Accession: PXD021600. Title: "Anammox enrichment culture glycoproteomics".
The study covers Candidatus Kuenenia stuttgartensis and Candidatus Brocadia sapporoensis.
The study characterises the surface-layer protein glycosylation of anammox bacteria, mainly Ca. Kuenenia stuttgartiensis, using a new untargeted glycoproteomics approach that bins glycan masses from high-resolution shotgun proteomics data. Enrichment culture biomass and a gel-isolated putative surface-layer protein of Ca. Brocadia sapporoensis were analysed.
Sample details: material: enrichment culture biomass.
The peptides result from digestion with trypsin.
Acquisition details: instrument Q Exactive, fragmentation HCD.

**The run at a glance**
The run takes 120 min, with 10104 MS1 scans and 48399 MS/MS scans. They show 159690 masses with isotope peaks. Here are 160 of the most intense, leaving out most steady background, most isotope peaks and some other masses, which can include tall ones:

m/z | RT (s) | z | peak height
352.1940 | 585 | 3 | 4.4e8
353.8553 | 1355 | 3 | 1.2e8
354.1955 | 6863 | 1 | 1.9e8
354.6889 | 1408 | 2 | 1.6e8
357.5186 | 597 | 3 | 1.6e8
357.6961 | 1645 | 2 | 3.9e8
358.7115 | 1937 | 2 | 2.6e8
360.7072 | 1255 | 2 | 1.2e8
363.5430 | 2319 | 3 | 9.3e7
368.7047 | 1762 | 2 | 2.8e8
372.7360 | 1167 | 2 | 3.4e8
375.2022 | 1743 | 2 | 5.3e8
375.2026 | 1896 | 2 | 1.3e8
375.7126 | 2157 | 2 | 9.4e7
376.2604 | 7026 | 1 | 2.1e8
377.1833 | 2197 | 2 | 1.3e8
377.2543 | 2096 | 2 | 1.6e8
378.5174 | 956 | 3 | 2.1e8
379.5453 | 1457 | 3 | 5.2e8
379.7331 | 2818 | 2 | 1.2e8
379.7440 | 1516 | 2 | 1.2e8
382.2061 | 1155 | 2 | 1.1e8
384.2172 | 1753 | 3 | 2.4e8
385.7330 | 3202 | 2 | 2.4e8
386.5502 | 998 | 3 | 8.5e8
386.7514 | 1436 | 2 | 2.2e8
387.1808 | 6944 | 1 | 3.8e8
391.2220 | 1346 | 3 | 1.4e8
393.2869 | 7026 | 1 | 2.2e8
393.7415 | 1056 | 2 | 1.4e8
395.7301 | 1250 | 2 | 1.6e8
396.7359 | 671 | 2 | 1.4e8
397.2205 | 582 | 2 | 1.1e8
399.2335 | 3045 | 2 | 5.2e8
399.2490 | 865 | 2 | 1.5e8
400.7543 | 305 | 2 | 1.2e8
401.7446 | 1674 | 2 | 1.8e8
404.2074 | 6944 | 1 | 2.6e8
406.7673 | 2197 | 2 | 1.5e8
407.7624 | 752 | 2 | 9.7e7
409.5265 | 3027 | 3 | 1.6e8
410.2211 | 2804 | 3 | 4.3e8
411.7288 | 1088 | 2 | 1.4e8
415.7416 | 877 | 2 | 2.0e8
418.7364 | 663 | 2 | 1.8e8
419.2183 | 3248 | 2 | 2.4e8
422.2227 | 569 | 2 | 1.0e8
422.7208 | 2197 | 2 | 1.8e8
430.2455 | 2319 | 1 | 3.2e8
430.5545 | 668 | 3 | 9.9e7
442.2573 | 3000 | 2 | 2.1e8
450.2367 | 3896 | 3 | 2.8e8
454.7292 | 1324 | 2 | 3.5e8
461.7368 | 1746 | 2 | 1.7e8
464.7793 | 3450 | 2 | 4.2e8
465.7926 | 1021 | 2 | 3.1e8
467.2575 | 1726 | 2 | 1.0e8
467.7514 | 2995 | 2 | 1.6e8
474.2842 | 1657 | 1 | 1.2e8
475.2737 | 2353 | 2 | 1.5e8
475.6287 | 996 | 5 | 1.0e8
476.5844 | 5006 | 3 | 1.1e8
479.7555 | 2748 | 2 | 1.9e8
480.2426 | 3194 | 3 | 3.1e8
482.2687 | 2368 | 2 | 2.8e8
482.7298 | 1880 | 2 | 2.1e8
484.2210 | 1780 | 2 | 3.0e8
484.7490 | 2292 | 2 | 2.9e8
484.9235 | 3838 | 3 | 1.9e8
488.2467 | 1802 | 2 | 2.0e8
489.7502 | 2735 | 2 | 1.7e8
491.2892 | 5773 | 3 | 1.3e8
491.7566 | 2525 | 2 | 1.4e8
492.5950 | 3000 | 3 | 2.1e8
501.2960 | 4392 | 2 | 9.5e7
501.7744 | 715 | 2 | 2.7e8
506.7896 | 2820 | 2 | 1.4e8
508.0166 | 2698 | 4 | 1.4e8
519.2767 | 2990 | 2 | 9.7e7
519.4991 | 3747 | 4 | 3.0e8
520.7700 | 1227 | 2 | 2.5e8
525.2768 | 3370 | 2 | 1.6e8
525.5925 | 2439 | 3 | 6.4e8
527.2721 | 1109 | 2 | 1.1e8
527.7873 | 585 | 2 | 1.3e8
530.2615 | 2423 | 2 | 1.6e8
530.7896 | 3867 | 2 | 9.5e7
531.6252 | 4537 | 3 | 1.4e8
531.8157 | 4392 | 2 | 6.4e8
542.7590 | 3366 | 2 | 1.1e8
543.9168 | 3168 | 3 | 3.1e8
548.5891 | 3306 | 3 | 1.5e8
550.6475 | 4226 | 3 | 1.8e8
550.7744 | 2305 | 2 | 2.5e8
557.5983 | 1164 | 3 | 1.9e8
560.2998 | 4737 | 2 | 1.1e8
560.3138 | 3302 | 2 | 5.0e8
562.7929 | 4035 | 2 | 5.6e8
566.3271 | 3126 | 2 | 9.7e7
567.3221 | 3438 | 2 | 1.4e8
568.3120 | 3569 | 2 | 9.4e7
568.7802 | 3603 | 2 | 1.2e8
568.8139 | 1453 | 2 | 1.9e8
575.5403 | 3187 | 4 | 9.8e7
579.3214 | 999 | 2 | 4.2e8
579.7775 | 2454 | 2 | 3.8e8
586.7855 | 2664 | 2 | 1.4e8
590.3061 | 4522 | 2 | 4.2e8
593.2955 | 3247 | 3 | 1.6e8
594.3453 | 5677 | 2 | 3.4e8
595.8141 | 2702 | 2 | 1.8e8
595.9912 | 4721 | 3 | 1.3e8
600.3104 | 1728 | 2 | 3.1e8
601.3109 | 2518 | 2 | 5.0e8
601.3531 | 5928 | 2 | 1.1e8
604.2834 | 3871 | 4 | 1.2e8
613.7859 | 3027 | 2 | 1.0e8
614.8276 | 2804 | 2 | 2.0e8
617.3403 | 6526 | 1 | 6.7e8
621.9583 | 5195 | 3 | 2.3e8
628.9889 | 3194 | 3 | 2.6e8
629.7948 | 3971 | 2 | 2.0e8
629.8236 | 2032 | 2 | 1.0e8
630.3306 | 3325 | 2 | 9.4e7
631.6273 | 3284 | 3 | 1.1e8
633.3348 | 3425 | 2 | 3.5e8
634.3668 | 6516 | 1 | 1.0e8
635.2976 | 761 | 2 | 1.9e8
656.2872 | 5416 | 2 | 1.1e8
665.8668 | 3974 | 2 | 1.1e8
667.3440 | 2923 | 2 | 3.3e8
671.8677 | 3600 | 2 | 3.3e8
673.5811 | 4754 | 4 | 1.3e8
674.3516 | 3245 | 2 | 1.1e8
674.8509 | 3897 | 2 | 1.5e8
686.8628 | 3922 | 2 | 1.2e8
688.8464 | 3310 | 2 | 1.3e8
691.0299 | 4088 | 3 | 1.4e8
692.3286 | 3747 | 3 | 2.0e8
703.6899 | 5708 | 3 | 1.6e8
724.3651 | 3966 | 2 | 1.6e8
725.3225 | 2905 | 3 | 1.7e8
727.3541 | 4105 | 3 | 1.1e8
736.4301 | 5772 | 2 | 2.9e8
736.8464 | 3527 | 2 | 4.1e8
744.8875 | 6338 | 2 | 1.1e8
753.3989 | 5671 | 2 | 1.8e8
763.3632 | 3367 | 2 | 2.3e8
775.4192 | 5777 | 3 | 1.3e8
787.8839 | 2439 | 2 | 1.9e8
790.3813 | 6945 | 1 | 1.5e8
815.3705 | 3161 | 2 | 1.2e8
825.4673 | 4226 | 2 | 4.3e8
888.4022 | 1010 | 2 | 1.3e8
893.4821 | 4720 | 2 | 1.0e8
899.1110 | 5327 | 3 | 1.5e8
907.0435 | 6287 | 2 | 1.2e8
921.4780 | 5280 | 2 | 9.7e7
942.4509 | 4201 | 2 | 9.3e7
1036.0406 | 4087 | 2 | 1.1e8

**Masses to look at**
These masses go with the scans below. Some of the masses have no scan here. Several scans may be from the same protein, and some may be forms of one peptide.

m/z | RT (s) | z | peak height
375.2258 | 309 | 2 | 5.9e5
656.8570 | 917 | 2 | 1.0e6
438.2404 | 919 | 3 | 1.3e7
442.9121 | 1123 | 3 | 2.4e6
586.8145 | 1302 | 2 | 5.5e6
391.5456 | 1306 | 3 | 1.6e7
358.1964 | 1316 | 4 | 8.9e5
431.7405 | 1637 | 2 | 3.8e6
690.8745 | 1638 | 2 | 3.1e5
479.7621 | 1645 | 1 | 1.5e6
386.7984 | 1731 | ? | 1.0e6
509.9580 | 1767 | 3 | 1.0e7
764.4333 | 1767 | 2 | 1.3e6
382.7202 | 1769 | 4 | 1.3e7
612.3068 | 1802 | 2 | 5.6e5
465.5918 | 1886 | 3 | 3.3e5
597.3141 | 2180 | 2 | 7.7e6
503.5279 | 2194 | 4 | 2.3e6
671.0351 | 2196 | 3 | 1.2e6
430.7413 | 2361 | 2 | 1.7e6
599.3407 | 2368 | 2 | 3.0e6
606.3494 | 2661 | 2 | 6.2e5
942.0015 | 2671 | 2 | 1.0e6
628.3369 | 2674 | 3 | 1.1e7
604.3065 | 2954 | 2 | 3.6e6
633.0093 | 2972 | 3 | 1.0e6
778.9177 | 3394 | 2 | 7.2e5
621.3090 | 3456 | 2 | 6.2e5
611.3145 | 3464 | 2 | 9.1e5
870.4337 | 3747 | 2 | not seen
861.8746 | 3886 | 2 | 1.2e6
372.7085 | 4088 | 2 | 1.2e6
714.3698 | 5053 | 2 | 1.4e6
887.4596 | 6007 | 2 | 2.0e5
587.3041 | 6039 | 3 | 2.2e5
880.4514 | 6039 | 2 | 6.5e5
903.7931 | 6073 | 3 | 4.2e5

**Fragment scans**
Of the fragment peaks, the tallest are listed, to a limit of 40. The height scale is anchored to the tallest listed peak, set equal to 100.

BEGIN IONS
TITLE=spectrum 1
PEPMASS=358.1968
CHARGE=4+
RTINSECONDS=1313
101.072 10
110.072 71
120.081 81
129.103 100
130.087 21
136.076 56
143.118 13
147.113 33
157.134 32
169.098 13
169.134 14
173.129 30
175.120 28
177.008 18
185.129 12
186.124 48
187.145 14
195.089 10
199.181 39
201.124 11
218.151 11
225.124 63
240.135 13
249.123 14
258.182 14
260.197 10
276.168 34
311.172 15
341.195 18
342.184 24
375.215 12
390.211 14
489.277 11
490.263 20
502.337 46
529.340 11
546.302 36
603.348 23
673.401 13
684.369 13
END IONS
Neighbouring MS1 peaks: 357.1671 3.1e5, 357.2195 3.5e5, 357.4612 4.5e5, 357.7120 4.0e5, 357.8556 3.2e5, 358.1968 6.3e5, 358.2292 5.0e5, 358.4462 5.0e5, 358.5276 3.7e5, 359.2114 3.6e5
Candidate: EKALAYAHGVGGTR
Confidence in the match: 90%
From: Ketol-acid reductoisomerase (NADP(+)) (ilvC, Q1PW68, Kuenenia stuttgartiensis)
Interpreted peaks:
m/z 110.072: Imm-H
m/z 136.076: Imm-Y
m/z 175.120: y1
m/z 240.135: b2-18
m/z 276.168: y2
m/z 311.172: b3-18
m/z 342.184: y7^2+
m/z 390.211: y4
m/z 489.277: y5
m/z 546.302: y6

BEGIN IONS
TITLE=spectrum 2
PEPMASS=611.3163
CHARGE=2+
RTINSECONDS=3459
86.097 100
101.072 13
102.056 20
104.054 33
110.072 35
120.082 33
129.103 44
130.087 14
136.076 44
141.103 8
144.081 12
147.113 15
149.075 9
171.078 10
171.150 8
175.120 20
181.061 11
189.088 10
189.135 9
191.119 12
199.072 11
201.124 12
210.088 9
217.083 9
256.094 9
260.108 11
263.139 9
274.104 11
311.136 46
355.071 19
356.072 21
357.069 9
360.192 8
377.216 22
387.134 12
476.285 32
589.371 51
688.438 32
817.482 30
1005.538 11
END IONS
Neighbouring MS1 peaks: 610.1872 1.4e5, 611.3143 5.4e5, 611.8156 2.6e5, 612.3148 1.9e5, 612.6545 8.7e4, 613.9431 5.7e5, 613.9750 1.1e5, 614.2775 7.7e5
Candidate: ESGMEVIVSTR(me)
Confidence in the match: 85%
From: Ketol-acid reductoisomerase (NADP(+)) (ilvC, Q1PW68, Kuenenia stuttgartiensis)
Interpreted peaks:
m/z 86.097: Imm-L/I
m/z 102.056: a1
m/z 104.054: Imm-M
m/z 189.088: a2
m/z 189.135: y1
m/z 199.072: b2-18
m/z 217.083: b2
m/z 256.094: b3-18
m/z 274.104: b3
m/z 360.192: y3-17
m/z 377.216: y3
m/z 387.134: b4-18
m/z 476.285: y4
m/z 589.371: y5
m/z 688.438: y6
m/z 817.482: y7
m/z 1005.538: y9

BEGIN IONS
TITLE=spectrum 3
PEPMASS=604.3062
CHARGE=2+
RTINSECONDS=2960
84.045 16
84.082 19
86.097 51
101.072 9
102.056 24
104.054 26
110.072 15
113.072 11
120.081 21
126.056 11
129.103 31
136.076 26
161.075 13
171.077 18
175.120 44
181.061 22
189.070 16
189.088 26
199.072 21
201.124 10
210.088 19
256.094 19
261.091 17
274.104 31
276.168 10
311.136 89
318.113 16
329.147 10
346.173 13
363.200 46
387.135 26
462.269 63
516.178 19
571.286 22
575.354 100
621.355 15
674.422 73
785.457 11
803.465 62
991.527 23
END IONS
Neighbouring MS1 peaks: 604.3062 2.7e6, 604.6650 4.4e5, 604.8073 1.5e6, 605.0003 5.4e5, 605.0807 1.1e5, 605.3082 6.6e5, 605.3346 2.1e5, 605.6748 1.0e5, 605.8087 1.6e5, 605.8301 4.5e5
Compared with scan 2, this peptide measures about 14.02 Da lighter. The peaks in common include that scan's b3. Shifted by that mass: scan 2's y1 to 175.120, y3 to 363.200, y4 to 462.269, y5 to 575.354, y6 to 674.422.
Candidate: ESGMEVIVSTR
Confidence in the match: 99%
From: Ketol-acid reductoisomerase (NADP(+)) (ilvC, Q1PW68, Kuenenia stuttgartiensis)
Interpreted peaks:
m/z 84.045: Imm-E-18
m/z 86.097: Imm-L/I
m/z 102.056: a1
m/z 104.054: Imm-M
m/z 161.075: int GM-28
m/z 175.120: y1
m/z 189.070: int GM
m/z 189.088: a2
m/z 199.072: b2-18
m/z 256.094: b3-18
m/z 261.091: int ME
m/z 274.104: b3
m/z 276.168: y2
m/z 318.113: int GME
m/z 346.173: y3-17
m/z 363.200: y3
m/z 387.135: b4-18
m/z 462.269: y4
m/z 516.178: b5-18
m/z 575.354: y5
m/z 674.422: y6
m/z 785.457: y7-18
m/z 803.465: y7
m/z 991.527: y9

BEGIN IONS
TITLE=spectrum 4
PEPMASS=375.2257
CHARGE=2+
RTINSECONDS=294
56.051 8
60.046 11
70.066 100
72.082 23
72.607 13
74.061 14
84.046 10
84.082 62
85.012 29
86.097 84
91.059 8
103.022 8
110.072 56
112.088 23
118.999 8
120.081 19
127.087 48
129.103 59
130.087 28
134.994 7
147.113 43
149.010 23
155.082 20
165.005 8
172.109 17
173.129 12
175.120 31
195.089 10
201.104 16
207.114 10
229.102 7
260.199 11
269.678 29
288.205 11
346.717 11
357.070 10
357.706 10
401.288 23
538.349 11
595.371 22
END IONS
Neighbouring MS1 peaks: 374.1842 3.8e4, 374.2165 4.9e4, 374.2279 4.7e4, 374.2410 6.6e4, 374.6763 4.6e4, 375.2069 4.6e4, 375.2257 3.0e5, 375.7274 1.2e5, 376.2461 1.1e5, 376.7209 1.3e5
Candidate: GPGHLVR(me)
Confidence in the match: 80%
From: Ketol-acid reductoisomerase (NADP(+)) (ilvC, Q1PW68, Kuenenia stuttgartiensis), if the peptide is right
Interpreted peaks:
m/z 70.066: Imm-P
m/z 72.082: Imm-V
m/z 86.097: Imm-L/I
m/z 110.072: Imm-H
m/z 127.087: a2
m/z 155.082: b2
m/z 172.109: y1-17
m/z 195.089: int GH
m/z 269.678: y4^2+
m/z 288.205: y2
m/z 346.717: y6^2+
m/z 401.288: y3
m/z 538.349: y4
m/z 595.371: y5

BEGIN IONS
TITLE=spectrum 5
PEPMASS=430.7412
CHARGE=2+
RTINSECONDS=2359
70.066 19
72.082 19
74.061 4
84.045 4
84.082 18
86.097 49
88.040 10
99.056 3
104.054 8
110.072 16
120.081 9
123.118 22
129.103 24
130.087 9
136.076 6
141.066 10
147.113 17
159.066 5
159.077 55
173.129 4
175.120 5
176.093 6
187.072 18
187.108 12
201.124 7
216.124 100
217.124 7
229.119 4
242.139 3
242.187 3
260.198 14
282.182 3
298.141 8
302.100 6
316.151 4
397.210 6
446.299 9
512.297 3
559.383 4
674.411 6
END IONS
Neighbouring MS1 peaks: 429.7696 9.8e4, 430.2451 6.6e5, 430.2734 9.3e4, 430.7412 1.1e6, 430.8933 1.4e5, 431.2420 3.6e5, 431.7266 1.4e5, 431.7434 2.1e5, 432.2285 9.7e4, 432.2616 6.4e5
Candidate: DADISVLK
Confidence in the match: 99%
From: Ketol-acid reductoisomerase (NADP(+)) (ilvC, Q1PW68, Kuenenia stuttgartiensis)
Interpreted peaks:
m/z 72.082: Imm-V
m/z 84.082: Imm-K-17
m/z 86.097: Imm-L/I
m/z 88.040: a1
m/z 129.103: y1-18
m/z 130.087: y1-17
m/z 147.113: y1
m/z 159.077: a2
m/z 187.072: b2
m/z 242.187: y2-18
m/z 260.198: y2
m/z 298.141: int DIS-18
m/z 302.100: b3
m/z 316.151: int DIS
m/z 446.299: y4
m/z 559.383: y5
m/z 674.411: y6

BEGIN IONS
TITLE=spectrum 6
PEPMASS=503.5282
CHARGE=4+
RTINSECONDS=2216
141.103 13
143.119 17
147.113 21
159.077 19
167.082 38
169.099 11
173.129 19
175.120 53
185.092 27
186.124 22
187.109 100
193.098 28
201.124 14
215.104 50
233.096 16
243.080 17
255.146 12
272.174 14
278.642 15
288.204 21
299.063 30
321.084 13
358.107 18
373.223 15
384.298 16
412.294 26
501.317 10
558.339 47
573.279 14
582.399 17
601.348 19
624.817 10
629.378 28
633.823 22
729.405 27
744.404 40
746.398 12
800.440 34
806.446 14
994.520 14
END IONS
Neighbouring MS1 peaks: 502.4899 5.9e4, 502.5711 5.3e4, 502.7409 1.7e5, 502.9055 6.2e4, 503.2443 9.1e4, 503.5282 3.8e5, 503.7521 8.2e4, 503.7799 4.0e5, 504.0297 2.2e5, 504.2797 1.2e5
Candidate: KIAVIGYGSQGHAQAQNLR
Confidence in the match: 99%
From: Ketol-acid reductoisomerase (NADP(+)) (ilvC, Q1PW68, Kuenenia stuttgartiensis)
Interpreted peaks:
m/z 175.120: y1
m/z 288.204: y2
m/z 384.298: a4
m/z 412.294: b4
m/z 582.399: b6
m/z 601.348: y5
m/z 624.817: y12-18^2+
m/z 633.823: y12^2+
m/z 729.405: y6
m/z 800.440: y7
m/z 994.520: y9

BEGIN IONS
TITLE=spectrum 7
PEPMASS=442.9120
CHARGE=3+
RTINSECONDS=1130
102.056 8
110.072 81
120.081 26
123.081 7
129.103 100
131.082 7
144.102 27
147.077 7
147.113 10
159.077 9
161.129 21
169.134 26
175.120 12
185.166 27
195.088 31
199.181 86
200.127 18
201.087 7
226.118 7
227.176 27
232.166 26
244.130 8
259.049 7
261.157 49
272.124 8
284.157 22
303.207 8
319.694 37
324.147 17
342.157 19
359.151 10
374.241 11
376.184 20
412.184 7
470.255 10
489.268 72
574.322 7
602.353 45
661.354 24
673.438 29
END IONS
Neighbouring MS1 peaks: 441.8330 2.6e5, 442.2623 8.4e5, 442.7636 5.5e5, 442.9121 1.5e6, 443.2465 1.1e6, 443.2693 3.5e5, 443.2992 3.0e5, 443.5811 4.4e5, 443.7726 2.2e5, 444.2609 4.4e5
Candidate: unassigned

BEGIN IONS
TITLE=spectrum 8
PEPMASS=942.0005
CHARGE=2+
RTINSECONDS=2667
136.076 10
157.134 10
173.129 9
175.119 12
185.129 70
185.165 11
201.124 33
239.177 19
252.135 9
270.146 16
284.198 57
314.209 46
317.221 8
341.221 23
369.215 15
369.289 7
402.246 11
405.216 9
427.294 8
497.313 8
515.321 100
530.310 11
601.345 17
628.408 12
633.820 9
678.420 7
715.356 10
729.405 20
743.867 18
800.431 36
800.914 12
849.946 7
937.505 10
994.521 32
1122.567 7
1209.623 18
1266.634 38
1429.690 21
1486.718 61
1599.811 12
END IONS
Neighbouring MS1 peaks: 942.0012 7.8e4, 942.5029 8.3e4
Compared with scan 6, the neutral mass is about 128.10 Da lighter. Shared peaks include that scan's y1, y5, y6, y7, y9 and y12^2+. Shifted by that mass: that scan's b4 to 284.198 (b3 here).
Candidate: IAVIGYGSQGHAQAQNLR
Confidence in the match: 99%
From: Ketol-acid reductoisomerase (NADP(+)) (ilvC, Q1PW68, Kuenenia stuttgartiensis)
Interpreted peaks:
m/z 136.076: Imm-Y
m/z 157.134: a2
m/z 175.119: y1
m/z 185.129: b2
m/z 284.198: b3
m/z 341.221: int AVIG
m/z 402.246: y3
m/z 530.310: y4
m/z 601.345: y5
m/z 633.820: y12^2+
m/z 715.356: y13^2+
m/z 729.405: y6
m/z 743.867: y14^2+
m/z 800.431: y7
m/z 849.946: y16^2+
m/z 937.505: y8
m/z 994.521: y9
m/z 1122.567: y10
m/z 1209.623: y11
m/z 1266.634: y12
m/z 1429.690: y13
m/z 1486.718: y14
m/z 1599.811: y15

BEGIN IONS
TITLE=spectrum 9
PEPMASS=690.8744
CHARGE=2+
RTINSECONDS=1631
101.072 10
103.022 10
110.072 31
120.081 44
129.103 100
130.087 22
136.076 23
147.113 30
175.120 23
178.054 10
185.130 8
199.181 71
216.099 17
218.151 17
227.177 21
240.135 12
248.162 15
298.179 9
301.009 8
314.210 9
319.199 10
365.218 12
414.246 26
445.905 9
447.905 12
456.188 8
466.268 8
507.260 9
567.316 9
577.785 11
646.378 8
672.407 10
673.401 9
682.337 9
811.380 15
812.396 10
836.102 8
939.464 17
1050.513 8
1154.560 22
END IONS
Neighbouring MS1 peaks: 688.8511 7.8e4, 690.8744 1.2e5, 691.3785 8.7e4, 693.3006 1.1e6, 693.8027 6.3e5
Candidate: LISQKEDTTFAK
Confidence in the match: 99%
From: Uncharacterized protein (KSMBR1_2687, A0A2C9CHE7, Kuenenia stuttgartiensis)
Interpreted peaks:
m/z 101.072: Imm-Q
m/z 120.081: Imm-F
m/z 129.103: y1-18
m/z 130.087: y1-17
m/z 147.113: y1
m/z 199.181: a2
m/z 216.099: int SQ
m/z 218.151: y2
m/z 227.177: b2
m/z 314.210: b3
m/z 365.218: y3
m/z 466.268: y4
m/z 567.316: y5
m/z 577.785: y10^2+
m/z 682.337: y6
m/z 811.380: y7
m/z 939.464: y8
m/z 1050.513: y9-17
m/z 1154.560: y10

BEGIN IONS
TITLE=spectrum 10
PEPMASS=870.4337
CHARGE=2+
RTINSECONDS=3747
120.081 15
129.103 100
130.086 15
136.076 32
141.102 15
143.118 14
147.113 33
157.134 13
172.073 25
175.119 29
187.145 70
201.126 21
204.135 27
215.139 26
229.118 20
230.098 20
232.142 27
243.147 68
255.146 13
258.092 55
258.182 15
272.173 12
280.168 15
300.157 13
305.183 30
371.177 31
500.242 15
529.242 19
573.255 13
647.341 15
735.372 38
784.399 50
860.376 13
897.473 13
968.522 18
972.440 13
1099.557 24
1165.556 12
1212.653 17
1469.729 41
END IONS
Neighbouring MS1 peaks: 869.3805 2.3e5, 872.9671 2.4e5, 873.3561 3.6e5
Candidate: GGGVPC(cam)LMAIHQDVTGK
Confidence in the match: 99%
From: Ketol-acid reductoisomerase (NADP(+)) (ilvC, Q1PW68, Kuenenia stuttgartiensis)
Interpreted peaks:
m/z 129.103: y1-18
m/z 130.086: y1-17
m/z 147.113: y1
m/z 172.073: b3
m/z 204.135: y2
m/z 305.183: y3
m/z 371.177: int PC(cam)L
m/z 573.255: int PC(cam)LMA
m/z 647.341: y6
m/z 735.372: y13^2+
m/z 784.399: y7
m/z 897.473: y8
m/z 968.522: y9
m/z 1099.557: y10
m/z 1212.653: y11
m/z 1469.729: y13

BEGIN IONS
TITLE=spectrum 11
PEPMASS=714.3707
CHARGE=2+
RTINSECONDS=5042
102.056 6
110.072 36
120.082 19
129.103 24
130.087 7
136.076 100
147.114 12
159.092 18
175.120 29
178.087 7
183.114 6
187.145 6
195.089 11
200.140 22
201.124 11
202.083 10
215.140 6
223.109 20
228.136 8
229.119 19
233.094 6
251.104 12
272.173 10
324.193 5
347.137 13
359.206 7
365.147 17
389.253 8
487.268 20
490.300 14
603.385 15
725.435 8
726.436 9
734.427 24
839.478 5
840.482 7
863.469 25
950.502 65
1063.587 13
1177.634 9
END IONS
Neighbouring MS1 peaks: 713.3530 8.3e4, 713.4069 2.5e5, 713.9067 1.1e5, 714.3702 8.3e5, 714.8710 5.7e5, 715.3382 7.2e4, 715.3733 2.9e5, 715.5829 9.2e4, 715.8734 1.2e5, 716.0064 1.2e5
Candidate: YSNLSEMLTTIR
Confidence in the match: 90%
From: Uncharacterized protein (KSMBR1_2687, A0A2C9CHE7, Kuenenia stuttgartiensis)
Interpreted peaks:
m/z 102.056: Imm-E
m/z 136.076: Imm-Y
m/z 175.120: y1
m/z 183.114: int LS-18
m/z 187.145: int LT-28
m/z 200.140: int NL-28
m/z 201.124: int LS
m/z 202.083: int SN
m/z 215.140: int LT
m/z 223.109: a2
m/z 228.136: int NL
m/z 233.094: b2-18
m/z 251.104: b2
m/z 347.137: b3-18
m/z 359.206: y6-17^2+
m/z 365.147: b3
m/z 389.253: y3
m/z 490.300: y4
m/z 603.385: y5
m/z 734.427: y6
m/z 863.469: y7
m/z 950.502: y8
m/z 1063.587: y9
m/z 1177.634: y10

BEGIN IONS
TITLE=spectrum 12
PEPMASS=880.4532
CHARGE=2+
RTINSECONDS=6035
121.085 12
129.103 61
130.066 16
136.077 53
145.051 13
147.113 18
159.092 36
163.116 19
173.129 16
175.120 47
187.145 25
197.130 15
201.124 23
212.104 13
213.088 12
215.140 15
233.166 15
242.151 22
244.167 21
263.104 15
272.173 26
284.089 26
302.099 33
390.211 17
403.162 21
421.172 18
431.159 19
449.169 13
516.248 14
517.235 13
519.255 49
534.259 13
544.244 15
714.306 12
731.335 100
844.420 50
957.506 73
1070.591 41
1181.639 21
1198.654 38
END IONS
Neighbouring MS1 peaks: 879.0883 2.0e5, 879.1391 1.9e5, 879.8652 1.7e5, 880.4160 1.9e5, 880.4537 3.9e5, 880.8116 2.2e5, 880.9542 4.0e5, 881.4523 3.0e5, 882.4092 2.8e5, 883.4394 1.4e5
Candidate: EGDFIQILLPDESQR
Confidence in the match: 99%
From: Ketol-acid reductoisomerase (NADP(+)) (ilvC, Q1PW68, Kuenenia stuttgartiensis)
Interpreted peaks:
m/z 175.120: y1
m/z 213.088: int PD
m/z 242.151: int IQ
m/z 263.104: int DF
m/z 284.089: b3-18
m/z 302.099: b3
m/z 390.211: y3
m/z 421.172: a4
m/z 431.159: b4-18
m/z 449.169: b4
m/z 519.255: y4
m/z 544.244: b5-18
m/z 714.306: y6-17
m/z 731.335: y6
m/z 844.420: y7
m/z 957.506: y8
m/z 1070.591: y9
m/z 1198.654: y10

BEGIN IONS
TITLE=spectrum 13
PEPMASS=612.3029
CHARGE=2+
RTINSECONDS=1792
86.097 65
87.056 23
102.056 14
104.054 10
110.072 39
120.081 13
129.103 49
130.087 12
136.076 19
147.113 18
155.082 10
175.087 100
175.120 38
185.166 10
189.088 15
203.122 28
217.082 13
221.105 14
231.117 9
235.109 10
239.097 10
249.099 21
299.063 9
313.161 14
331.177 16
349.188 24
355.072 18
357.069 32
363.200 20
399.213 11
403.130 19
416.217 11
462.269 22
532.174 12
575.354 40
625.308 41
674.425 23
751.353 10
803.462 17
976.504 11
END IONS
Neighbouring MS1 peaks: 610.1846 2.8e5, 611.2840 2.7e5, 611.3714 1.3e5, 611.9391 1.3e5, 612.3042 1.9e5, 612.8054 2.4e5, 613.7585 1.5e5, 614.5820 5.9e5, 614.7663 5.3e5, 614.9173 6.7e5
Relative to scan 3, this peptide measures about 15.99 Da heavier. Shared peaks include that scan's y1, y3, y4, y5, y6 and y7.
Candidate: ESGM(ox)EVIVSTR
Confidence in the match: 99%
From: Ketol-acid reductoisomerase (NADP(+)) (ilvC, Q1PW68, Kuenenia stuttgartiensis)
Interpreted peaks:
m/z 86.097: Imm-L/I
m/z 102.056: a1
m/z 104.054: Imm-M
m/z 175.120: y1
m/z 189.088: a2
m/z 217.082: b2
m/z 363.200: y3
m/z 403.130: b4-18
m/z 462.269: y4
m/z 532.174: b5-18
m/z 575.354: y5
m/z 674.425: y6
m/z 803.462: y7

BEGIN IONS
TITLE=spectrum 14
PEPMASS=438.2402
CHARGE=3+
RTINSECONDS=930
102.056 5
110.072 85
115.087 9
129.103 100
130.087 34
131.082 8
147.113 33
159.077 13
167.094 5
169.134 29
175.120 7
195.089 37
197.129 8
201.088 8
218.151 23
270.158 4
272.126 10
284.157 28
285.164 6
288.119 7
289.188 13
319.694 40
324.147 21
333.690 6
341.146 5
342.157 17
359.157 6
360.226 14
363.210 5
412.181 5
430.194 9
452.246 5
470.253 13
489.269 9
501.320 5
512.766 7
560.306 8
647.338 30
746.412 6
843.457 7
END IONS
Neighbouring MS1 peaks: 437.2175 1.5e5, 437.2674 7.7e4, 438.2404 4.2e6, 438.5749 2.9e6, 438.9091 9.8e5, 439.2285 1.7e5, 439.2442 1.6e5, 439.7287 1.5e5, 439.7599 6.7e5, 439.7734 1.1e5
Candidate: HGFKPVSAEAAAK
Confidence in the match: 99%
From: Ketol-acid reductoisomerase (NADP(+)) (ilvC, Q1PW68, Kuenenia stuttgartiensis)
Interpreted peaks:
m/z 102.056: Imm-E
m/z 110.072: Imm-H
m/z 129.103: y1-18
m/z 130.087: y1-17
m/z 131.082: int SA-28
m/z 147.113: y1
m/z 159.077: int SA
m/z 167.094: a2
m/z 169.134: int PV-28
m/z 195.089: b2
m/z 197.129: int PV
m/z 201.088: int AE
m/z 218.151: y2
m/z 272.126: int AEA
m/z 284.157: b5^2+
m/z 288.119: int SAE
m/z 289.188: y3
m/z 324.147: b3-18
m/z 333.690: b6^2+
m/z 342.157: b3
m/z 359.157: int SAEA
m/z 360.226: y4
m/z 452.246: b4-18
m/z 470.253: b4
m/z 489.269: y5
m/z 512.766: b10^2+
m/z 560.306: y6
m/z 647.338: y7
m/z 746.412: y8
m/z 843.457: y9

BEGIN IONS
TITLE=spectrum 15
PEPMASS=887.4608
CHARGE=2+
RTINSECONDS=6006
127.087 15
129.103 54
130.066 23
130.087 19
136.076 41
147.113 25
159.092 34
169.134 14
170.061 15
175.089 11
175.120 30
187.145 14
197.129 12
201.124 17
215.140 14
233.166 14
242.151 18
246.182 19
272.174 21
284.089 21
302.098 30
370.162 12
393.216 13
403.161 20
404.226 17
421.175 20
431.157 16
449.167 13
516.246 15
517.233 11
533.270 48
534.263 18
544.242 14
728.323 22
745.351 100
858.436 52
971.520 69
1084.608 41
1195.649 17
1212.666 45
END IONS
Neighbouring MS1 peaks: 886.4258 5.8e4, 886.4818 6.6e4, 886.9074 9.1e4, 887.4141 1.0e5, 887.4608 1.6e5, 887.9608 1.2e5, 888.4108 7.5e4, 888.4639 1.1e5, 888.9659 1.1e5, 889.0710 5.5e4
Relative to scan 12, the neutral mass is about 14.02 Da heavier. Recurring here: scan 12's b3, b4 and y1. Shifted by that mass: that scan's y4 to 533.270, y6 to 745.351, y7 to 858.436, y8 to 971.520, y9 to 1084.608.
Candidate: EGDFIQILLPDE(me)SQR
Confidence in the match: 60%
Other candidates: EGDFIQILLPDESQR(me) (prob. 10%)
From: Ketol-acid reductoisomerase (NADP(+)) (ilvC, Q1PW68, Kuenenia stuttgartiensis), if the peptide is right
Interpreted peaks, taking the likeliest candidate:
m/z 175.120: y1
m/z 242.151: int IQ
m/z 284.089: b3-18
m/z 302.098: b3
m/z 421.175: a4
m/z 431.157: b4-18
m/z 449.167: b4
m/z 516.246: y4-17
m/z 533.270: y4
m/z 544.242: b5-18
m/z 728.323: y6-17
m/z 745.351: y6
m/z 858.436: y7
m/z 971.520: y8
m/z 1084.608: y9
m/z 1212.666: y10

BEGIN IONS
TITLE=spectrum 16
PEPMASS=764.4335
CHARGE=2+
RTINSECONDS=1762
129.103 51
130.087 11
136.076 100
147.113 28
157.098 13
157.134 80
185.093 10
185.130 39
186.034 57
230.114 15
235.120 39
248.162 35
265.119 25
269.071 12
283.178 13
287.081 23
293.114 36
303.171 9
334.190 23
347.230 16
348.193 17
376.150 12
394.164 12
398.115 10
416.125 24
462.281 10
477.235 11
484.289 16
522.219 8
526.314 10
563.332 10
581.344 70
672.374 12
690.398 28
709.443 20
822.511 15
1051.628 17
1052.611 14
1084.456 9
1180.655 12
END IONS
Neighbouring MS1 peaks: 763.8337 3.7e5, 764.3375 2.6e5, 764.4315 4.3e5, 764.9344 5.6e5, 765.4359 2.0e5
Candidate: AIYETQIKPHVTK
Confidence in the match: 99%
From: Ketol-acid reductoisomerase (NADP(+)) (ilvC, Q1PW68, Kuenenia stuttgartiensis)
Interpreted peaks:
m/z 129.103: y1-18
m/z 130.087: y1-17
m/z 136.076: Imm-Y
m/z 147.113: y1
m/z 157.134: a2
m/z 185.130: b2
m/z 230.114: int TQ
m/z 235.120: int PH
m/z 248.162: y2
m/z 265.119: int YE-28
m/z 293.114: int YE
m/z 334.190: int PHV
m/z 347.230: y3
m/z 348.193: b3
m/z 376.150: int YET-18
m/z 394.164: int YET
m/z 462.281: int KPHV
m/z 477.235: b4
m/z 484.289: y4
m/z 522.219: int YETQ
m/z 526.314: y9^2+
m/z 563.332: y5-18
m/z 581.344: y5
m/z 672.374: y11^2+
m/z 709.443: y6
m/z 822.511: y7
m/z 1051.628: y9

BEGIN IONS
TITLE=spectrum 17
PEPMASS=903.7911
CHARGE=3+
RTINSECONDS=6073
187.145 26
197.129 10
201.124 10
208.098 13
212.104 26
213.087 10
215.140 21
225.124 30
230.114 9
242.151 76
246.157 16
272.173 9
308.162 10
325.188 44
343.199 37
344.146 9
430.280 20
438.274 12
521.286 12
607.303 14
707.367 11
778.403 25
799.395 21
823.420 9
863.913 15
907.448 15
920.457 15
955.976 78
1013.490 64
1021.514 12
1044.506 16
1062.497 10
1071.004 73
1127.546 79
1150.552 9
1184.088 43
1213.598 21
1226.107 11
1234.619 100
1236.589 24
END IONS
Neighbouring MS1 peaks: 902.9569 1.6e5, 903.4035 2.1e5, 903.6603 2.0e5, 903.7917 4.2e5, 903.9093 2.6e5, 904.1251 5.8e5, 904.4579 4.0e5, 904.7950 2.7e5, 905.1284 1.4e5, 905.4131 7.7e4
Candidate: LQTLLDDALEQYREGNYQEAIAR
Confidence in the match: 99%
From: Uncharacterized protein (KSMBR1_2687, A0A2C9CHE7, Kuenenia stuttgartiensis)
Interpreted peaks:
m/z 187.145: int TL-28
m/z 197.129: int TL-18
m/z 212.104: int QT-18
m/z 215.140: int TL
m/z 225.124: b2-17
m/z 230.114: int QT
m/z 242.151: b2
m/z 246.157: y2
m/z 325.188: b3-18
m/z 343.199: b3
m/z 344.146: int LDD
m/z 430.280: y4
m/z 438.274: b4-18
m/z 799.395: y13^2+
m/z 863.913: y14^2+
m/z 920.457: y15^2+
m/z 955.976: y16^2+
m/z 1013.490: y17^2+
m/z 1021.514: y9
m/z 1062.497: y18-17^2+
m/z 1071.004: y18^2+
m/z 1127.546: y19^2+
m/z 1150.552: y10
m/z 1184.088: y20^2+
m/z 1226.107: y21-17^2+
m/z 1234.619: y21^2+

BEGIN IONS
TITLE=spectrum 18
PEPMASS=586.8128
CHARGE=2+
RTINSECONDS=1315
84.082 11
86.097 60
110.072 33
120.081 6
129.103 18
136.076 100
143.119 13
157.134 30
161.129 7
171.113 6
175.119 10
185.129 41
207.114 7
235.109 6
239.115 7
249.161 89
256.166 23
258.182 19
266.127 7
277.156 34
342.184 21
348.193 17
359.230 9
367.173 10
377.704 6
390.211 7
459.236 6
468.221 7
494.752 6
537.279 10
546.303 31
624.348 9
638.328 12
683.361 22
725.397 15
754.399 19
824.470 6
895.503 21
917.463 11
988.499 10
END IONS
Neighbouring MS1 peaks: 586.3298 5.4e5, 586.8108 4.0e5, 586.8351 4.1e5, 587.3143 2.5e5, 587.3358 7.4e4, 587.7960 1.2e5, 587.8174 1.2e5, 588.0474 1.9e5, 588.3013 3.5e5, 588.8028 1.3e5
Relative to scan 1, the neutral mass is about 257.15 Da lighter. The peaks in common include scan 1's y1, y4, y6 and y7^2+.
Candidate: ALAYAHGVGGTR
Confidence in the match: 99%
From: Ketol-acid reductoisomerase (NADP(+)) (ilvC, Q1PW68, Kuenenia stuttgartiensis)
Interpreted peaks:
m/z 86.097: Imm-L/I
m/z 110.072: Imm-H
m/z 136.076: Imm-Y
m/z 157.134: a2
m/z 175.119: y1
m/z 185.129: b2
m/z 207.114: int AY-28
m/z 235.109: int AY
m/z 256.166: b3
m/z 266.127: int AHG
m/z 342.184: y7^2+
m/z 348.193: int LAY
m/z 377.704: y8^2+
m/z 390.211: y4
m/z 459.236: y9^2+
m/z 494.752: y10^2+
m/z 546.303: y6
m/z 683.361: y7
m/z 754.399: y8
m/z 917.463: y9
m/z 988.499: y10

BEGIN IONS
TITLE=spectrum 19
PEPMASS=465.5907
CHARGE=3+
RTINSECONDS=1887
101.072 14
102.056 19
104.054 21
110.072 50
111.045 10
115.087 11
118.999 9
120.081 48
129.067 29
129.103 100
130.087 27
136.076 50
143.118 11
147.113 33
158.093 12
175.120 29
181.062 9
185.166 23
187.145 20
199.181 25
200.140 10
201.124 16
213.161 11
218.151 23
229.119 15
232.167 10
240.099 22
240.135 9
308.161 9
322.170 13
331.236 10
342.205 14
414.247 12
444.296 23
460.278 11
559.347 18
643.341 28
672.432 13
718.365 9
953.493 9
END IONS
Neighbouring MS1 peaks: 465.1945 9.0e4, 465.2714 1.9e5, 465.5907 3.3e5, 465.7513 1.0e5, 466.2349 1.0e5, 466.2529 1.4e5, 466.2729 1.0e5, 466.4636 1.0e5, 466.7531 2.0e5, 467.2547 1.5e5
Candidate: unknown

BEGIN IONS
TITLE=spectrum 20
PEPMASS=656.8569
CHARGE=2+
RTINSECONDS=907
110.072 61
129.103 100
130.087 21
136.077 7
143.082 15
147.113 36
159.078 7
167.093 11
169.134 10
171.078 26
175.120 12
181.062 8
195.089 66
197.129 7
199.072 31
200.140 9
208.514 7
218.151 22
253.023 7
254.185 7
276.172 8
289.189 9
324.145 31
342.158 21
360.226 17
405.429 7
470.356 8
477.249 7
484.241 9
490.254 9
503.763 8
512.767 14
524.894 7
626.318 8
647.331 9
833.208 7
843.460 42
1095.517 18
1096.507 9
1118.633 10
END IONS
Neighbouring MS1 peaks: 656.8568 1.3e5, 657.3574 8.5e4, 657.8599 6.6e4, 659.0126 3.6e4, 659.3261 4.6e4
The same neutral mass as scan 14, in a different charge state and at about the same time. The peaks in common include scan 14's b2, b3, b10^2+, y1, y2, y3, y4 and y9.
Candidate: HGFKPVSAEAAAK
Confidence in the match: 99%
From: Ketol-acid reductoisomerase (NADP(+)) (ilvC, Q1PW68, Kuenenia stuttgartiensis)
Interpreted peaks:
m/z 110.072: Imm-H
m/z 129.103: y1-18
m/z 130.087: y1-17
m/z 143.082: int AA
m/z 147.113: y1
m/z 159.078: int SA
m/z 167.093: a2
m/z 169.134: int PV-28
m/z 195.089: b2
m/z 197.129: int PV
m/z 200.140: y2-18
m/z 218.151: y2
m/z 276.172: int FK
m/z 289.189: y3
m/z 324.145: b3-18
m/z 342.158: b3
m/z 360.226: y4
m/z 477.249: b9^2+
m/z 484.241: int PVSAE
m/z 503.763: b10-18^2+
m/z 512.767: b10^2+
m/z 843.460: y9
m/z 1118.633: y11

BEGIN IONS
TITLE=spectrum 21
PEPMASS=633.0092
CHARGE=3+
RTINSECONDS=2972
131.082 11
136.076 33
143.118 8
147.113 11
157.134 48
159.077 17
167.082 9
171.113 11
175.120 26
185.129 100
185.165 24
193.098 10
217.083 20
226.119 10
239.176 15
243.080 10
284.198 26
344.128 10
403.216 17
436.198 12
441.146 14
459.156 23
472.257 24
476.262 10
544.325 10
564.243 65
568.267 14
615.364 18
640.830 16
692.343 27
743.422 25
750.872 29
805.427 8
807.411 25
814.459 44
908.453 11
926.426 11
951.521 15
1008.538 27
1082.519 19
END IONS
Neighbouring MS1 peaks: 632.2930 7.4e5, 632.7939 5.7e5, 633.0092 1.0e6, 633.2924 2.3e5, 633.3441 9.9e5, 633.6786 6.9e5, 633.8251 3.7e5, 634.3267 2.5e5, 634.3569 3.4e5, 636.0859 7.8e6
Candidate: IAVIGYGSQGHAQAQNLR(me)
Confidence in the match: 35%
From: Ketol-acid reductoisomerase (NADP(+)) (ilvC, Q1PW68, Kuenenia stuttgartiensis), if the peptide is right
Interpreted peaks:
m/z 136.076: Imm-Y
m/z 143.118: int AV-28
m/z 157.134: a2
m/z 171.113: int AV
m/z 185.129: b2
m/z 284.198: b3
m/z 476.262: y8^2+
m/z 544.325: y4
m/z 615.364: y5
m/z 640.830: y12^2+
m/z 743.422: y6
m/z 750.872: y14^2+
m/z 807.411: y15^2+
m/z 814.459: y7
m/z 951.521: y8
m/z 1008.538: y9

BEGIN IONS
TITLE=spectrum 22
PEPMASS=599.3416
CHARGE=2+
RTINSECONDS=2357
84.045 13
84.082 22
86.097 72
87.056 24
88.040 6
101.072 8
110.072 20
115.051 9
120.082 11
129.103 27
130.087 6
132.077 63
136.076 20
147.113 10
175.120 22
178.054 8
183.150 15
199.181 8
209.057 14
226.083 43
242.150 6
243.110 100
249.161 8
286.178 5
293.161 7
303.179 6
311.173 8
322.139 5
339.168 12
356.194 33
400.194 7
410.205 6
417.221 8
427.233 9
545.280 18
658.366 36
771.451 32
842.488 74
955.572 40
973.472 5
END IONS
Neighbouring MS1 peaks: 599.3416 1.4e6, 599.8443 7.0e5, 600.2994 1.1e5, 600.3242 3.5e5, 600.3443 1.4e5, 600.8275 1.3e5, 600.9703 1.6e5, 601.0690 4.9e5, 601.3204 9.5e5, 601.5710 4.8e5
Candidate: NQIAILQNQR
Confidence in the match: 99%
From: Uncharacterized protein (KSMBR1_2687, A0A2C9CHE7, Kuenenia stuttgartiensis)
Interpreted peaks:
m/z 84.045: Imm-Q-17
m/z 86.097: Imm-L/I
m/z 87.056: a1
m/z 101.072: Imm-Q
m/z 175.120: y1
m/z 226.083: b2-17
m/z 242.150: int QI
m/z 243.110: b2
m/z 303.179: y2
m/z 339.168: b3-17
m/z 356.194: b3
m/z 400.194: y3-17
m/z 410.205: b4-17
m/z 417.221: y3
m/z 427.233: b4
m/z 545.280: y4
m/z 658.366: y5
m/z 771.451: y6
m/z 842.488: y7
m/z 955.572: y8

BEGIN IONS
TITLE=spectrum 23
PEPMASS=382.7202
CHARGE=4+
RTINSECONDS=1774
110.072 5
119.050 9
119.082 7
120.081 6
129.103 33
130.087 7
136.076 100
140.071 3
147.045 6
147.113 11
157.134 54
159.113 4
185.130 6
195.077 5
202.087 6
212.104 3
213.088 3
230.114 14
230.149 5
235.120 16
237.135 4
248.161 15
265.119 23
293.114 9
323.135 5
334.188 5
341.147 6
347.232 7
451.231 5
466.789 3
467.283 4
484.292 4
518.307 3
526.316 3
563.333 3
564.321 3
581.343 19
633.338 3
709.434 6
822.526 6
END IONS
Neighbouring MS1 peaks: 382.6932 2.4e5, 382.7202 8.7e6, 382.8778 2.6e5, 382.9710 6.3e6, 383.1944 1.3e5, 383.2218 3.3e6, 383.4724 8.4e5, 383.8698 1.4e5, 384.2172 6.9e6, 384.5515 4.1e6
Same neutral mass as scan 16, at another charge and at about the same time. Recurring here: that scan's y1, y2, y3, y4, y5, y6, y7 and y9^2+.
Candidate: AIYETQIKPHVTK
Confidence in the match: 99%
From: Ketol-acid reductoisomerase (NADP(+)) (ilvC, Q1PW68, Kuenenia stuttgartiensis)
Interpreted peaks:
m/z 110.072: Imm-H
m/z 129.103: y1-18
m/z 130.087: y1-17
m/z 136.076: Imm-Y
m/z 147.113: y1
m/z 157.134: a2
m/z 185.130: b2
m/z 212.104: int TQ-18
m/z 230.114: int TQ
m/z 230.149: y2-18
m/z 235.120: int PH
m/z 237.135: int HV
m/z 248.161: y2
m/z 265.119: int YE-28
m/z 293.114: int YE
m/z 334.188: int PHV
m/z 347.232: y3
m/z 466.789: y8-18^2+
m/z 467.283: y8-17^2+
m/z 484.292: y4
m/z 526.316: y9^2+
m/z 563.333: y5-18
m/z 564.321: y5-17
m/z 581.343: y5
m/z 709.434: y6
m/z 822.526: y7

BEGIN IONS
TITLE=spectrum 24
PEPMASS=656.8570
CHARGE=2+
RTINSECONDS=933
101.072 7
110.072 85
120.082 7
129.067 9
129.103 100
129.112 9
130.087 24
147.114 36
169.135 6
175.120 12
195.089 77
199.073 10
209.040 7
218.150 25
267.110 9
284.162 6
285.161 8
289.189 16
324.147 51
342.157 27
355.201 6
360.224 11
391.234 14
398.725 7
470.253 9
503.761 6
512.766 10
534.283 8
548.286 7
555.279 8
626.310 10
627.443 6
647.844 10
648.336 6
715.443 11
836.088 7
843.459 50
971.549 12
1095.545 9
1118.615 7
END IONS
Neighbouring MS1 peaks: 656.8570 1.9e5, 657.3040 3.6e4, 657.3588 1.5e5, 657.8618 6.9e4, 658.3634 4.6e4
The same precursor as scan 20 and at about the same time. Shared peaks include that scan's b3, b10^2+, y1, y2, y3, y4, y9 and y11.
Candidate: HGFKPVSAEAAAK
Confidence in the match: 99%
From: Ketol-acid reductoisomerase (NADP(+)) (ilvC, Q1PW68, Kuenenia stuttgartiensis)
Interpreted peaks:
m/z 110.072: Imm-H
m/z 120.082: Imm-F
m/z 129.103: y1-18
m/z 130.087: y1-17
m/z 147.114: y1
m/z 195.089: b2
m/z 218.150: y2
m/z 284.162: int PVS
m/z 289.189: y3
m/z 324.147: b3-18
m/z 342.157: b3
m/z 355.201: int PVSA
m/z 360.224: y4
m/z 470.253: b4
m/z 503.761: b10-18^2+
m/z 512.766: b10^2+
m/z 548.286: b11^2+
m/z 555.279: int PVSAEA
m/z 647.844: precursor-18^2+
m/z 648.336: precursor-17^2+
m/z 843.459: y9
m/z 971.549: y10
m/z 1095.545: b11
m/z 1118.615: y11

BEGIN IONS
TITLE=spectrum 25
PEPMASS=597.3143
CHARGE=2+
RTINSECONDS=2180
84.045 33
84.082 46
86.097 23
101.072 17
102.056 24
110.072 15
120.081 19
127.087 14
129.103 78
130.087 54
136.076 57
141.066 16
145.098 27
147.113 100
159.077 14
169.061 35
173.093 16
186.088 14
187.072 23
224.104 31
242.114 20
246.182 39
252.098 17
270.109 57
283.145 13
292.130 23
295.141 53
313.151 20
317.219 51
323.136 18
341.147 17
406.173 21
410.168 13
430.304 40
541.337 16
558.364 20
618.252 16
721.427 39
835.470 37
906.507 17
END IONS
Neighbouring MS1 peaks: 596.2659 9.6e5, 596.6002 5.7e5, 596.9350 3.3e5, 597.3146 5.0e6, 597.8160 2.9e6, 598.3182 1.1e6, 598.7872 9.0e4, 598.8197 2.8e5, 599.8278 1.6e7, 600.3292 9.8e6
Candidate: EGTANYQLAVK
Confidence in the match: 99%
From: Ketol-acid reductoisomerase (NADP(+)) (ilvC, Q1PW68, Kuenenia stuttgartiensis)
Interpreted peaks:
m/z 84.045: Imm-E-18
m/z 84.082: Imm-K-17
m/z 86.097: Imm-L/I
m/z 101.072: Imm-Q
m/z 102.056: a1
m/z 129.103: y1-18
m/z 130.087: y1-17
m/z 136.076: Imm-Y
m/z 145.098: int TA-28
m/z 147.113: y1
m/z 159.077: a2
m/z 169.061: b2-18
m/z 173.093: int TA
m/z 186.088: int AN
m/z 187.072: b2
m/z 246.182: y2
m/z 270.109: b3-18
m/z 292.130: int YQ
m/z 317.219: y3
m/z 341.147: b4-18
m/z 406.173: int NYQ
m/z 430.304: y4
m/z 541.337: y5-17
m/z 558.364: y5
m/z 618.252: b6-18
m/z 721.427: y6
m/z 835.470: y7
m/z 906.507: y8

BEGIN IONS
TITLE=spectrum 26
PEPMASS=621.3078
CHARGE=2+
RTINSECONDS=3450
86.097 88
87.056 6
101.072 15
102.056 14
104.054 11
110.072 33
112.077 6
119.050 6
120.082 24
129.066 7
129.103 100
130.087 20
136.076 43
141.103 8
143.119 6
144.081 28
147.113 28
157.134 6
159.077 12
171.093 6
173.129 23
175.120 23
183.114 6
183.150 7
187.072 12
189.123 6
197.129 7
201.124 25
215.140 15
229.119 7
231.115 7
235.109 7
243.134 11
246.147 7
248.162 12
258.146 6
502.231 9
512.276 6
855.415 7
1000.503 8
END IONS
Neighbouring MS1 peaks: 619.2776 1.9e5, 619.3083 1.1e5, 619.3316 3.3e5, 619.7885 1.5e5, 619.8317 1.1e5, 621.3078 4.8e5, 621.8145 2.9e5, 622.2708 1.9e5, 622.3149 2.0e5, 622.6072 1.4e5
Candidate: (pyro)-QFKDLDYTTK
Confidence in the match: 99%
From: Uncharacterized protein (KSMBR1_2687, A0A2C9CHE7, Kuenenia stuttgartiensis)
Interpreted peaks:
m/z 86.097: Imm-L/I
m/z 101.072: Imm-Q
m/z 120.082: Imm-F
m/z 129.103: y1-18
m/z 130.087: y1-17
m/z 136.076: Imm-Y
m/z 147.113: y1
m/z 231.115: a2
m/z 248.162: y2
m/z 502.231: b4
m/z 512.276: y4
m/z 855.415: y7

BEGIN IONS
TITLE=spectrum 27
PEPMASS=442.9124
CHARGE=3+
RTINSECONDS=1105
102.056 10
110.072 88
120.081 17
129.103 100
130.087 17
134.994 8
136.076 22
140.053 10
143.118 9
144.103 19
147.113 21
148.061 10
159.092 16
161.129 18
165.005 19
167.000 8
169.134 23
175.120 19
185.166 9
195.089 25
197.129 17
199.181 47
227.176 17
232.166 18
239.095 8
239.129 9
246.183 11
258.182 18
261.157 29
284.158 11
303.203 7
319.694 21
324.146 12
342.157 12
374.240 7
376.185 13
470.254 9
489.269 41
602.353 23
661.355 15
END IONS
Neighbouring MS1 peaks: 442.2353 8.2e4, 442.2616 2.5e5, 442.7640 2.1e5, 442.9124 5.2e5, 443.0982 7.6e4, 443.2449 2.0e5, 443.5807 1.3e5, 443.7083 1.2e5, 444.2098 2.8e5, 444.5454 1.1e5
Candidate: no confident match

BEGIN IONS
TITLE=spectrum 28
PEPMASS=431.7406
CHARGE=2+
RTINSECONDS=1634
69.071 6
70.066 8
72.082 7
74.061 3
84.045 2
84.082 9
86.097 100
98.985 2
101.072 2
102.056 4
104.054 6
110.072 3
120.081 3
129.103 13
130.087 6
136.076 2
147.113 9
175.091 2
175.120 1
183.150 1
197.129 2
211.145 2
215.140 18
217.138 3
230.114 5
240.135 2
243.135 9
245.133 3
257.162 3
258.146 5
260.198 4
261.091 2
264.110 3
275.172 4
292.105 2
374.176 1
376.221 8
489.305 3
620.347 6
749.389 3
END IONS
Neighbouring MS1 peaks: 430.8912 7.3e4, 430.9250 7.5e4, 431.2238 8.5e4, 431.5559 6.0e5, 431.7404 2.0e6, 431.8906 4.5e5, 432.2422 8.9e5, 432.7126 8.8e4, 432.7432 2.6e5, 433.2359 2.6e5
Candidate: IEMLTQK
Confidence in the match: 99%
From: Uncharacterized protein (KSMBR1_2687, A0A2C9CHE7, Kuenenia stuttgartiensis)
Interpreted peaks:
m/z 74.061: Imm-T
m/z 84.045: Imm-E-18
m/z 84.082: Imm-K-17
m/z 86.097: Imm-L/I
m/z 101.072: Imm-Q
m/z 102.056: Imm-E
m/z 104.054: Imm-M
m/z 129.103: y1-18
m/z 130.087: y1-17
m/z 147.113: y1
m/z 215.140: a2
m/z 217.138: int ML-28
m/z 230.114: int TQ
m/z 243.135: b2
m/z 245.133: int ML
m/z 257.162: y2-18
m/z 258.146: y2-17
m/z 261.091: int EM
m/z 275.172: y2
m/z 374.176: b3
m/z 376.221: y3
m/z 489.305: y4
m/z 620.347: y5
m/z 749.389: y6

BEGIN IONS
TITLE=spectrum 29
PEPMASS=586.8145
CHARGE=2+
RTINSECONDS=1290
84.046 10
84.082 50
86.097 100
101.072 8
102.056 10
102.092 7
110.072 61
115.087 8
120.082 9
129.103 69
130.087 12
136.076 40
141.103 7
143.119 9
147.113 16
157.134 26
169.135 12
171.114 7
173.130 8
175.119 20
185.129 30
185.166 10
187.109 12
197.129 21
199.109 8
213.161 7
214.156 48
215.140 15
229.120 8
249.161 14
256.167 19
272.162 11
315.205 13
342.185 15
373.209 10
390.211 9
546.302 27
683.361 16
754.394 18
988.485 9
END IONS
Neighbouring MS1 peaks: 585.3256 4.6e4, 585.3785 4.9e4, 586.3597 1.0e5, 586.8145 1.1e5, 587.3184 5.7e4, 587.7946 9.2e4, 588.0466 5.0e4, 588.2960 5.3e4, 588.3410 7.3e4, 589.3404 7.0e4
The same precursor as scan 18 and at about the same time. The peaks in common include that scan's b2, b3, y1, y4, y6, y7, y7^2+ and y8.
Candidate: ALAYAHGVGGTR
Confidence in the match: 99%
From: Ketol-acid reductoisomerase (NADP(+)) (ilvC, Q1PW68, Kuenenia stuttgartiensis)
Interpreted peaks:
m/z 86.097: Imm-L/I
m/z 110.072: Imm-H
m/z 136.076: Imm-Y
m/z 157.134: a2
m/z 175.119: y1
m/z 185.129: b2
m/z 256.167: b3
m/z 342.185: y7^2+
m/z 390.211: y4
m/z 546.302: y6
m/z 683.361: y7
m/z 754.394: y8

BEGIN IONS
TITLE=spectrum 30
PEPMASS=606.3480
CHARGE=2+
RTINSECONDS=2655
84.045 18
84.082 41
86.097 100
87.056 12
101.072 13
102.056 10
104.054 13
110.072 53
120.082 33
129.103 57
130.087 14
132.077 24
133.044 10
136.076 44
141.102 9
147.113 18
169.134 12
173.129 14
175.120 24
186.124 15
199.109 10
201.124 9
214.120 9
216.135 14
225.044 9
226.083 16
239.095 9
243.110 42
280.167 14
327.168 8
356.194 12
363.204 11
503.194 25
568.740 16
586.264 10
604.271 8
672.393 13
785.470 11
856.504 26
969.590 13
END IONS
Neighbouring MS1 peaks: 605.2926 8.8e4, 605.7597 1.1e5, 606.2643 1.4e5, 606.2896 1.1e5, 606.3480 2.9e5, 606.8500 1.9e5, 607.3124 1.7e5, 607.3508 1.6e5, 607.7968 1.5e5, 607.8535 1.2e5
Candidate: no confident match

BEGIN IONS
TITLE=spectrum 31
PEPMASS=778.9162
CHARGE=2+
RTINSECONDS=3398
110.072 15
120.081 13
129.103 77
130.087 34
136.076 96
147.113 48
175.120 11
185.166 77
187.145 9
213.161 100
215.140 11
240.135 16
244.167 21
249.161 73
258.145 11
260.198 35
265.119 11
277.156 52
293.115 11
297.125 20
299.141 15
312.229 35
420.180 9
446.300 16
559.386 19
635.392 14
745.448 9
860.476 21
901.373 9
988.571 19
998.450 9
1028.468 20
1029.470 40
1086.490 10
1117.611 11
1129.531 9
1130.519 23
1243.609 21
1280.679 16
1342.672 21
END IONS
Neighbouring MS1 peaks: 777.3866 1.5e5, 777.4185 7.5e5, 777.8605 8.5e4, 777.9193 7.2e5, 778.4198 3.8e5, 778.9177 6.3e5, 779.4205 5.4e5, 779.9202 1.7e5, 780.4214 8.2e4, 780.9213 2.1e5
Against scan 5, this peptide measures about 696.35 Da heavier. Shared peaks include scan 5's y1, y2, y4 and y5. Shifted by that mass: scan 5's b3 to 998.450 (b8 here).
Candidate: IYYEKDADISVLK
Confidence in the match: 99%
From: Ketol-acid reductoisomerase (NADP(+)) (ilvC, Q1PW68, Kuenenia stuttgartiensis)
Interpreted peaks:
m/z 129.103: y1-18
m/z 130.087: y1-17
m/z 136.076: Imm-Y
m/z 147.113: y1
m/z 185.166: int VL-28
m/z 213.161: int VL
m/z 240.135: int EK-18
m/z 249.161: a2
m/z 258.145: int EK
m/z 260.198: y2
m/z 265.119: int YE-28
m/z 277.156: b2
m/z 293.115: int YE
m/z 446.300: y4
m/z 559.386: y5
m/z 745.448: y7
m/z 860.476: y8
m/z 988.571: y9
m/z 998.450: b8
m/z 1117.611: y10
m/z 1280.679: y11

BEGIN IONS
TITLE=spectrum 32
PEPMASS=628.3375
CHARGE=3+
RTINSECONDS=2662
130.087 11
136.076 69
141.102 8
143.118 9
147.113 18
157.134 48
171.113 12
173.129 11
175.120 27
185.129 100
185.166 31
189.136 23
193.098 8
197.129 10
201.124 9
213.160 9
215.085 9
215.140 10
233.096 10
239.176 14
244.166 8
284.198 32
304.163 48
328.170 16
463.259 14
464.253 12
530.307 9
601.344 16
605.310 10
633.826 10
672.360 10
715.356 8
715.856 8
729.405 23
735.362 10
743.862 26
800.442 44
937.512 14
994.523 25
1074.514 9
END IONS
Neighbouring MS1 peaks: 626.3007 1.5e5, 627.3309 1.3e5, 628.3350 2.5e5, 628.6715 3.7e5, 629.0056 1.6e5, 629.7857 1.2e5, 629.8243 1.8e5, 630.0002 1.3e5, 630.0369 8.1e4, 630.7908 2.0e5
The same neutral mass as scan 8, at another charge and at about the same time. The peaks in common include scan 8's y4, y5, y6, y7, y9, y12^2+, y13^2+ and y14^2+.
Candidate: IAVIGYGSQGHAQAQNLR
Confidence in the match: 99%
From: Ketol-acid reductoisomerase (NADP(+)) (ilvC, Q1PW68, Kuenenia stuttgartiensis)
Interpreted peaks:
m/z 136.076: Imm-Y
m/z 143.118: int AV-28
m/z 157.134: a2
m/z 171.113: int AV
m/z 175.120: y1
m/z 185.129: b2
m/z 185.166: int VI-28
m/z 213.160: int VI
m/z 284.198: b3
m/z 530.307: y4
m/z 601.344: y5
m/z 605.310: y11^2+
m/z 633.826: y12^2+
m/z 715.356: y13^2+
m/z 715.856: y13^2+ isotope
m/z 729.405: y6
m/z 743.862: y14^2+
m/z 800.442: y7
m/z 994.523: y9

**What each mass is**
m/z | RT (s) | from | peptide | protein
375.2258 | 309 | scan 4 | GPGHLVR(me) (uncertain) | ilvC, if the peptide is right
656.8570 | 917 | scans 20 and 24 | HGFKPVSAEAAAK | ilvC
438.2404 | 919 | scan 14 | HGFKPVSAEAAAK | ilvC
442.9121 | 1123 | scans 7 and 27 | unassigned | -
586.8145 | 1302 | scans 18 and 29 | ALAYAHGVGGTR | ilvC
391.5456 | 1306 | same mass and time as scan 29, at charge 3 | ALAYAHGVGGTR | ilvC
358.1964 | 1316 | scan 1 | EKALAYAHGVGGTR | ilvC
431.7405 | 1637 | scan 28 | IEMLTQK | Uncharacterized protein (A0A2C9CHE7)
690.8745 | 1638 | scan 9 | LISQKEDTTFAK | Uncharacterized protein (A0A2C9CHE7)
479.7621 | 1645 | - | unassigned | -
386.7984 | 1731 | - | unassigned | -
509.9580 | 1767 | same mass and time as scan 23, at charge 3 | AIYETQIKPHVTK | ilvC
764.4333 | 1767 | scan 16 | AIYETQIKPHVTK | ilvC
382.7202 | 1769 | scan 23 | AIYETQIKPHVTK | ilvC
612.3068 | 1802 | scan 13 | ESGM(ox)EVIVSTR | ilvC
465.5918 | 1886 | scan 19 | unassigned | -
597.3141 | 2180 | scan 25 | EGTANYQLAVK | ilvC
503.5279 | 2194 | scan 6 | KIAVIGYGSQGHAQAQNLR | ilvC
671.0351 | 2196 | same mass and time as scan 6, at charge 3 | KIAVIGYGSQGHAQAQNLR | ilvC
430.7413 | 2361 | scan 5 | DADISVLK | ilvC
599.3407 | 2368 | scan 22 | NQIAILQNQR | Uncharacterized protein (A0A2C9CHE7)
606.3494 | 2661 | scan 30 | unassigned | -
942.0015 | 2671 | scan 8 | IAVIGYGSQGHAQAQNLR | ilvC
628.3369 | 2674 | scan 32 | IAVIGYGSQGHAQAQNLR | ilvC
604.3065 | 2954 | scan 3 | ESGMEVIVSTR | ilvC
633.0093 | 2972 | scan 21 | IAVIGYGSQGHAQAQNLR(me) (only a guess) | ilvC, if the peptide is right
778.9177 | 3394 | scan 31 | IYYEKDADISVLK | ilvC
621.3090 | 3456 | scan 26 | (pyro)-QFKDLDYTTK | Uncharacterized protein (A0A2C9CHE7)
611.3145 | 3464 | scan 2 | ESGMEVIVSTR(me) | ilvC
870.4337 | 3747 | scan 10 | GGGVPC(cam)LMAIHQDVTGK | ilvC
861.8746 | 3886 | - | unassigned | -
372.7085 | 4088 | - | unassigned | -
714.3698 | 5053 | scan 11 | YSNLSEMLTTIR | Uncharacterized protein (A0A2C9CHE7)
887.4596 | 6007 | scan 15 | EGDFIQILLPDE(me)SQR (uncertain) | ilvC, if the peptide is right
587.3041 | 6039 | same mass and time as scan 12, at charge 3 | EGDFIQILLPDESQR | ilvC
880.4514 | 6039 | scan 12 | EGDFIQILLPDESQR | ilvC
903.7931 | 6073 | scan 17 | LQTLLDDALEQYREGNYQEAIAR | Uncharacterized protein (A0A2C9CHE7)

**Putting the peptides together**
- Scans 1, 2, 3, 5, 6, 8, 10, 12, 13, 14, 16, 18, 20, 23, 24, 25, 29, 31 and 32: 12 peptides of Ketol-acid reductoisomerase (NADP(+)) (ilvC, Q1PW68, Kuenenia stuttgartiensis). These scans cover residues 4-16, 19-100, 144-160 and 163-176 of its 334 residues. Scans 4, 15 and 21 may belong here too.
- Scans 9, 11, 17, 22, 26 and 28: 6 peptides of Uncharacterized protein (KSMBR1_2687, A0A2C9CHE7, Kuenenia stuttgartiensis). These scans cover residues 48-57, 63-69, 77-88, 128-149 and 209-231 of its 262 residues.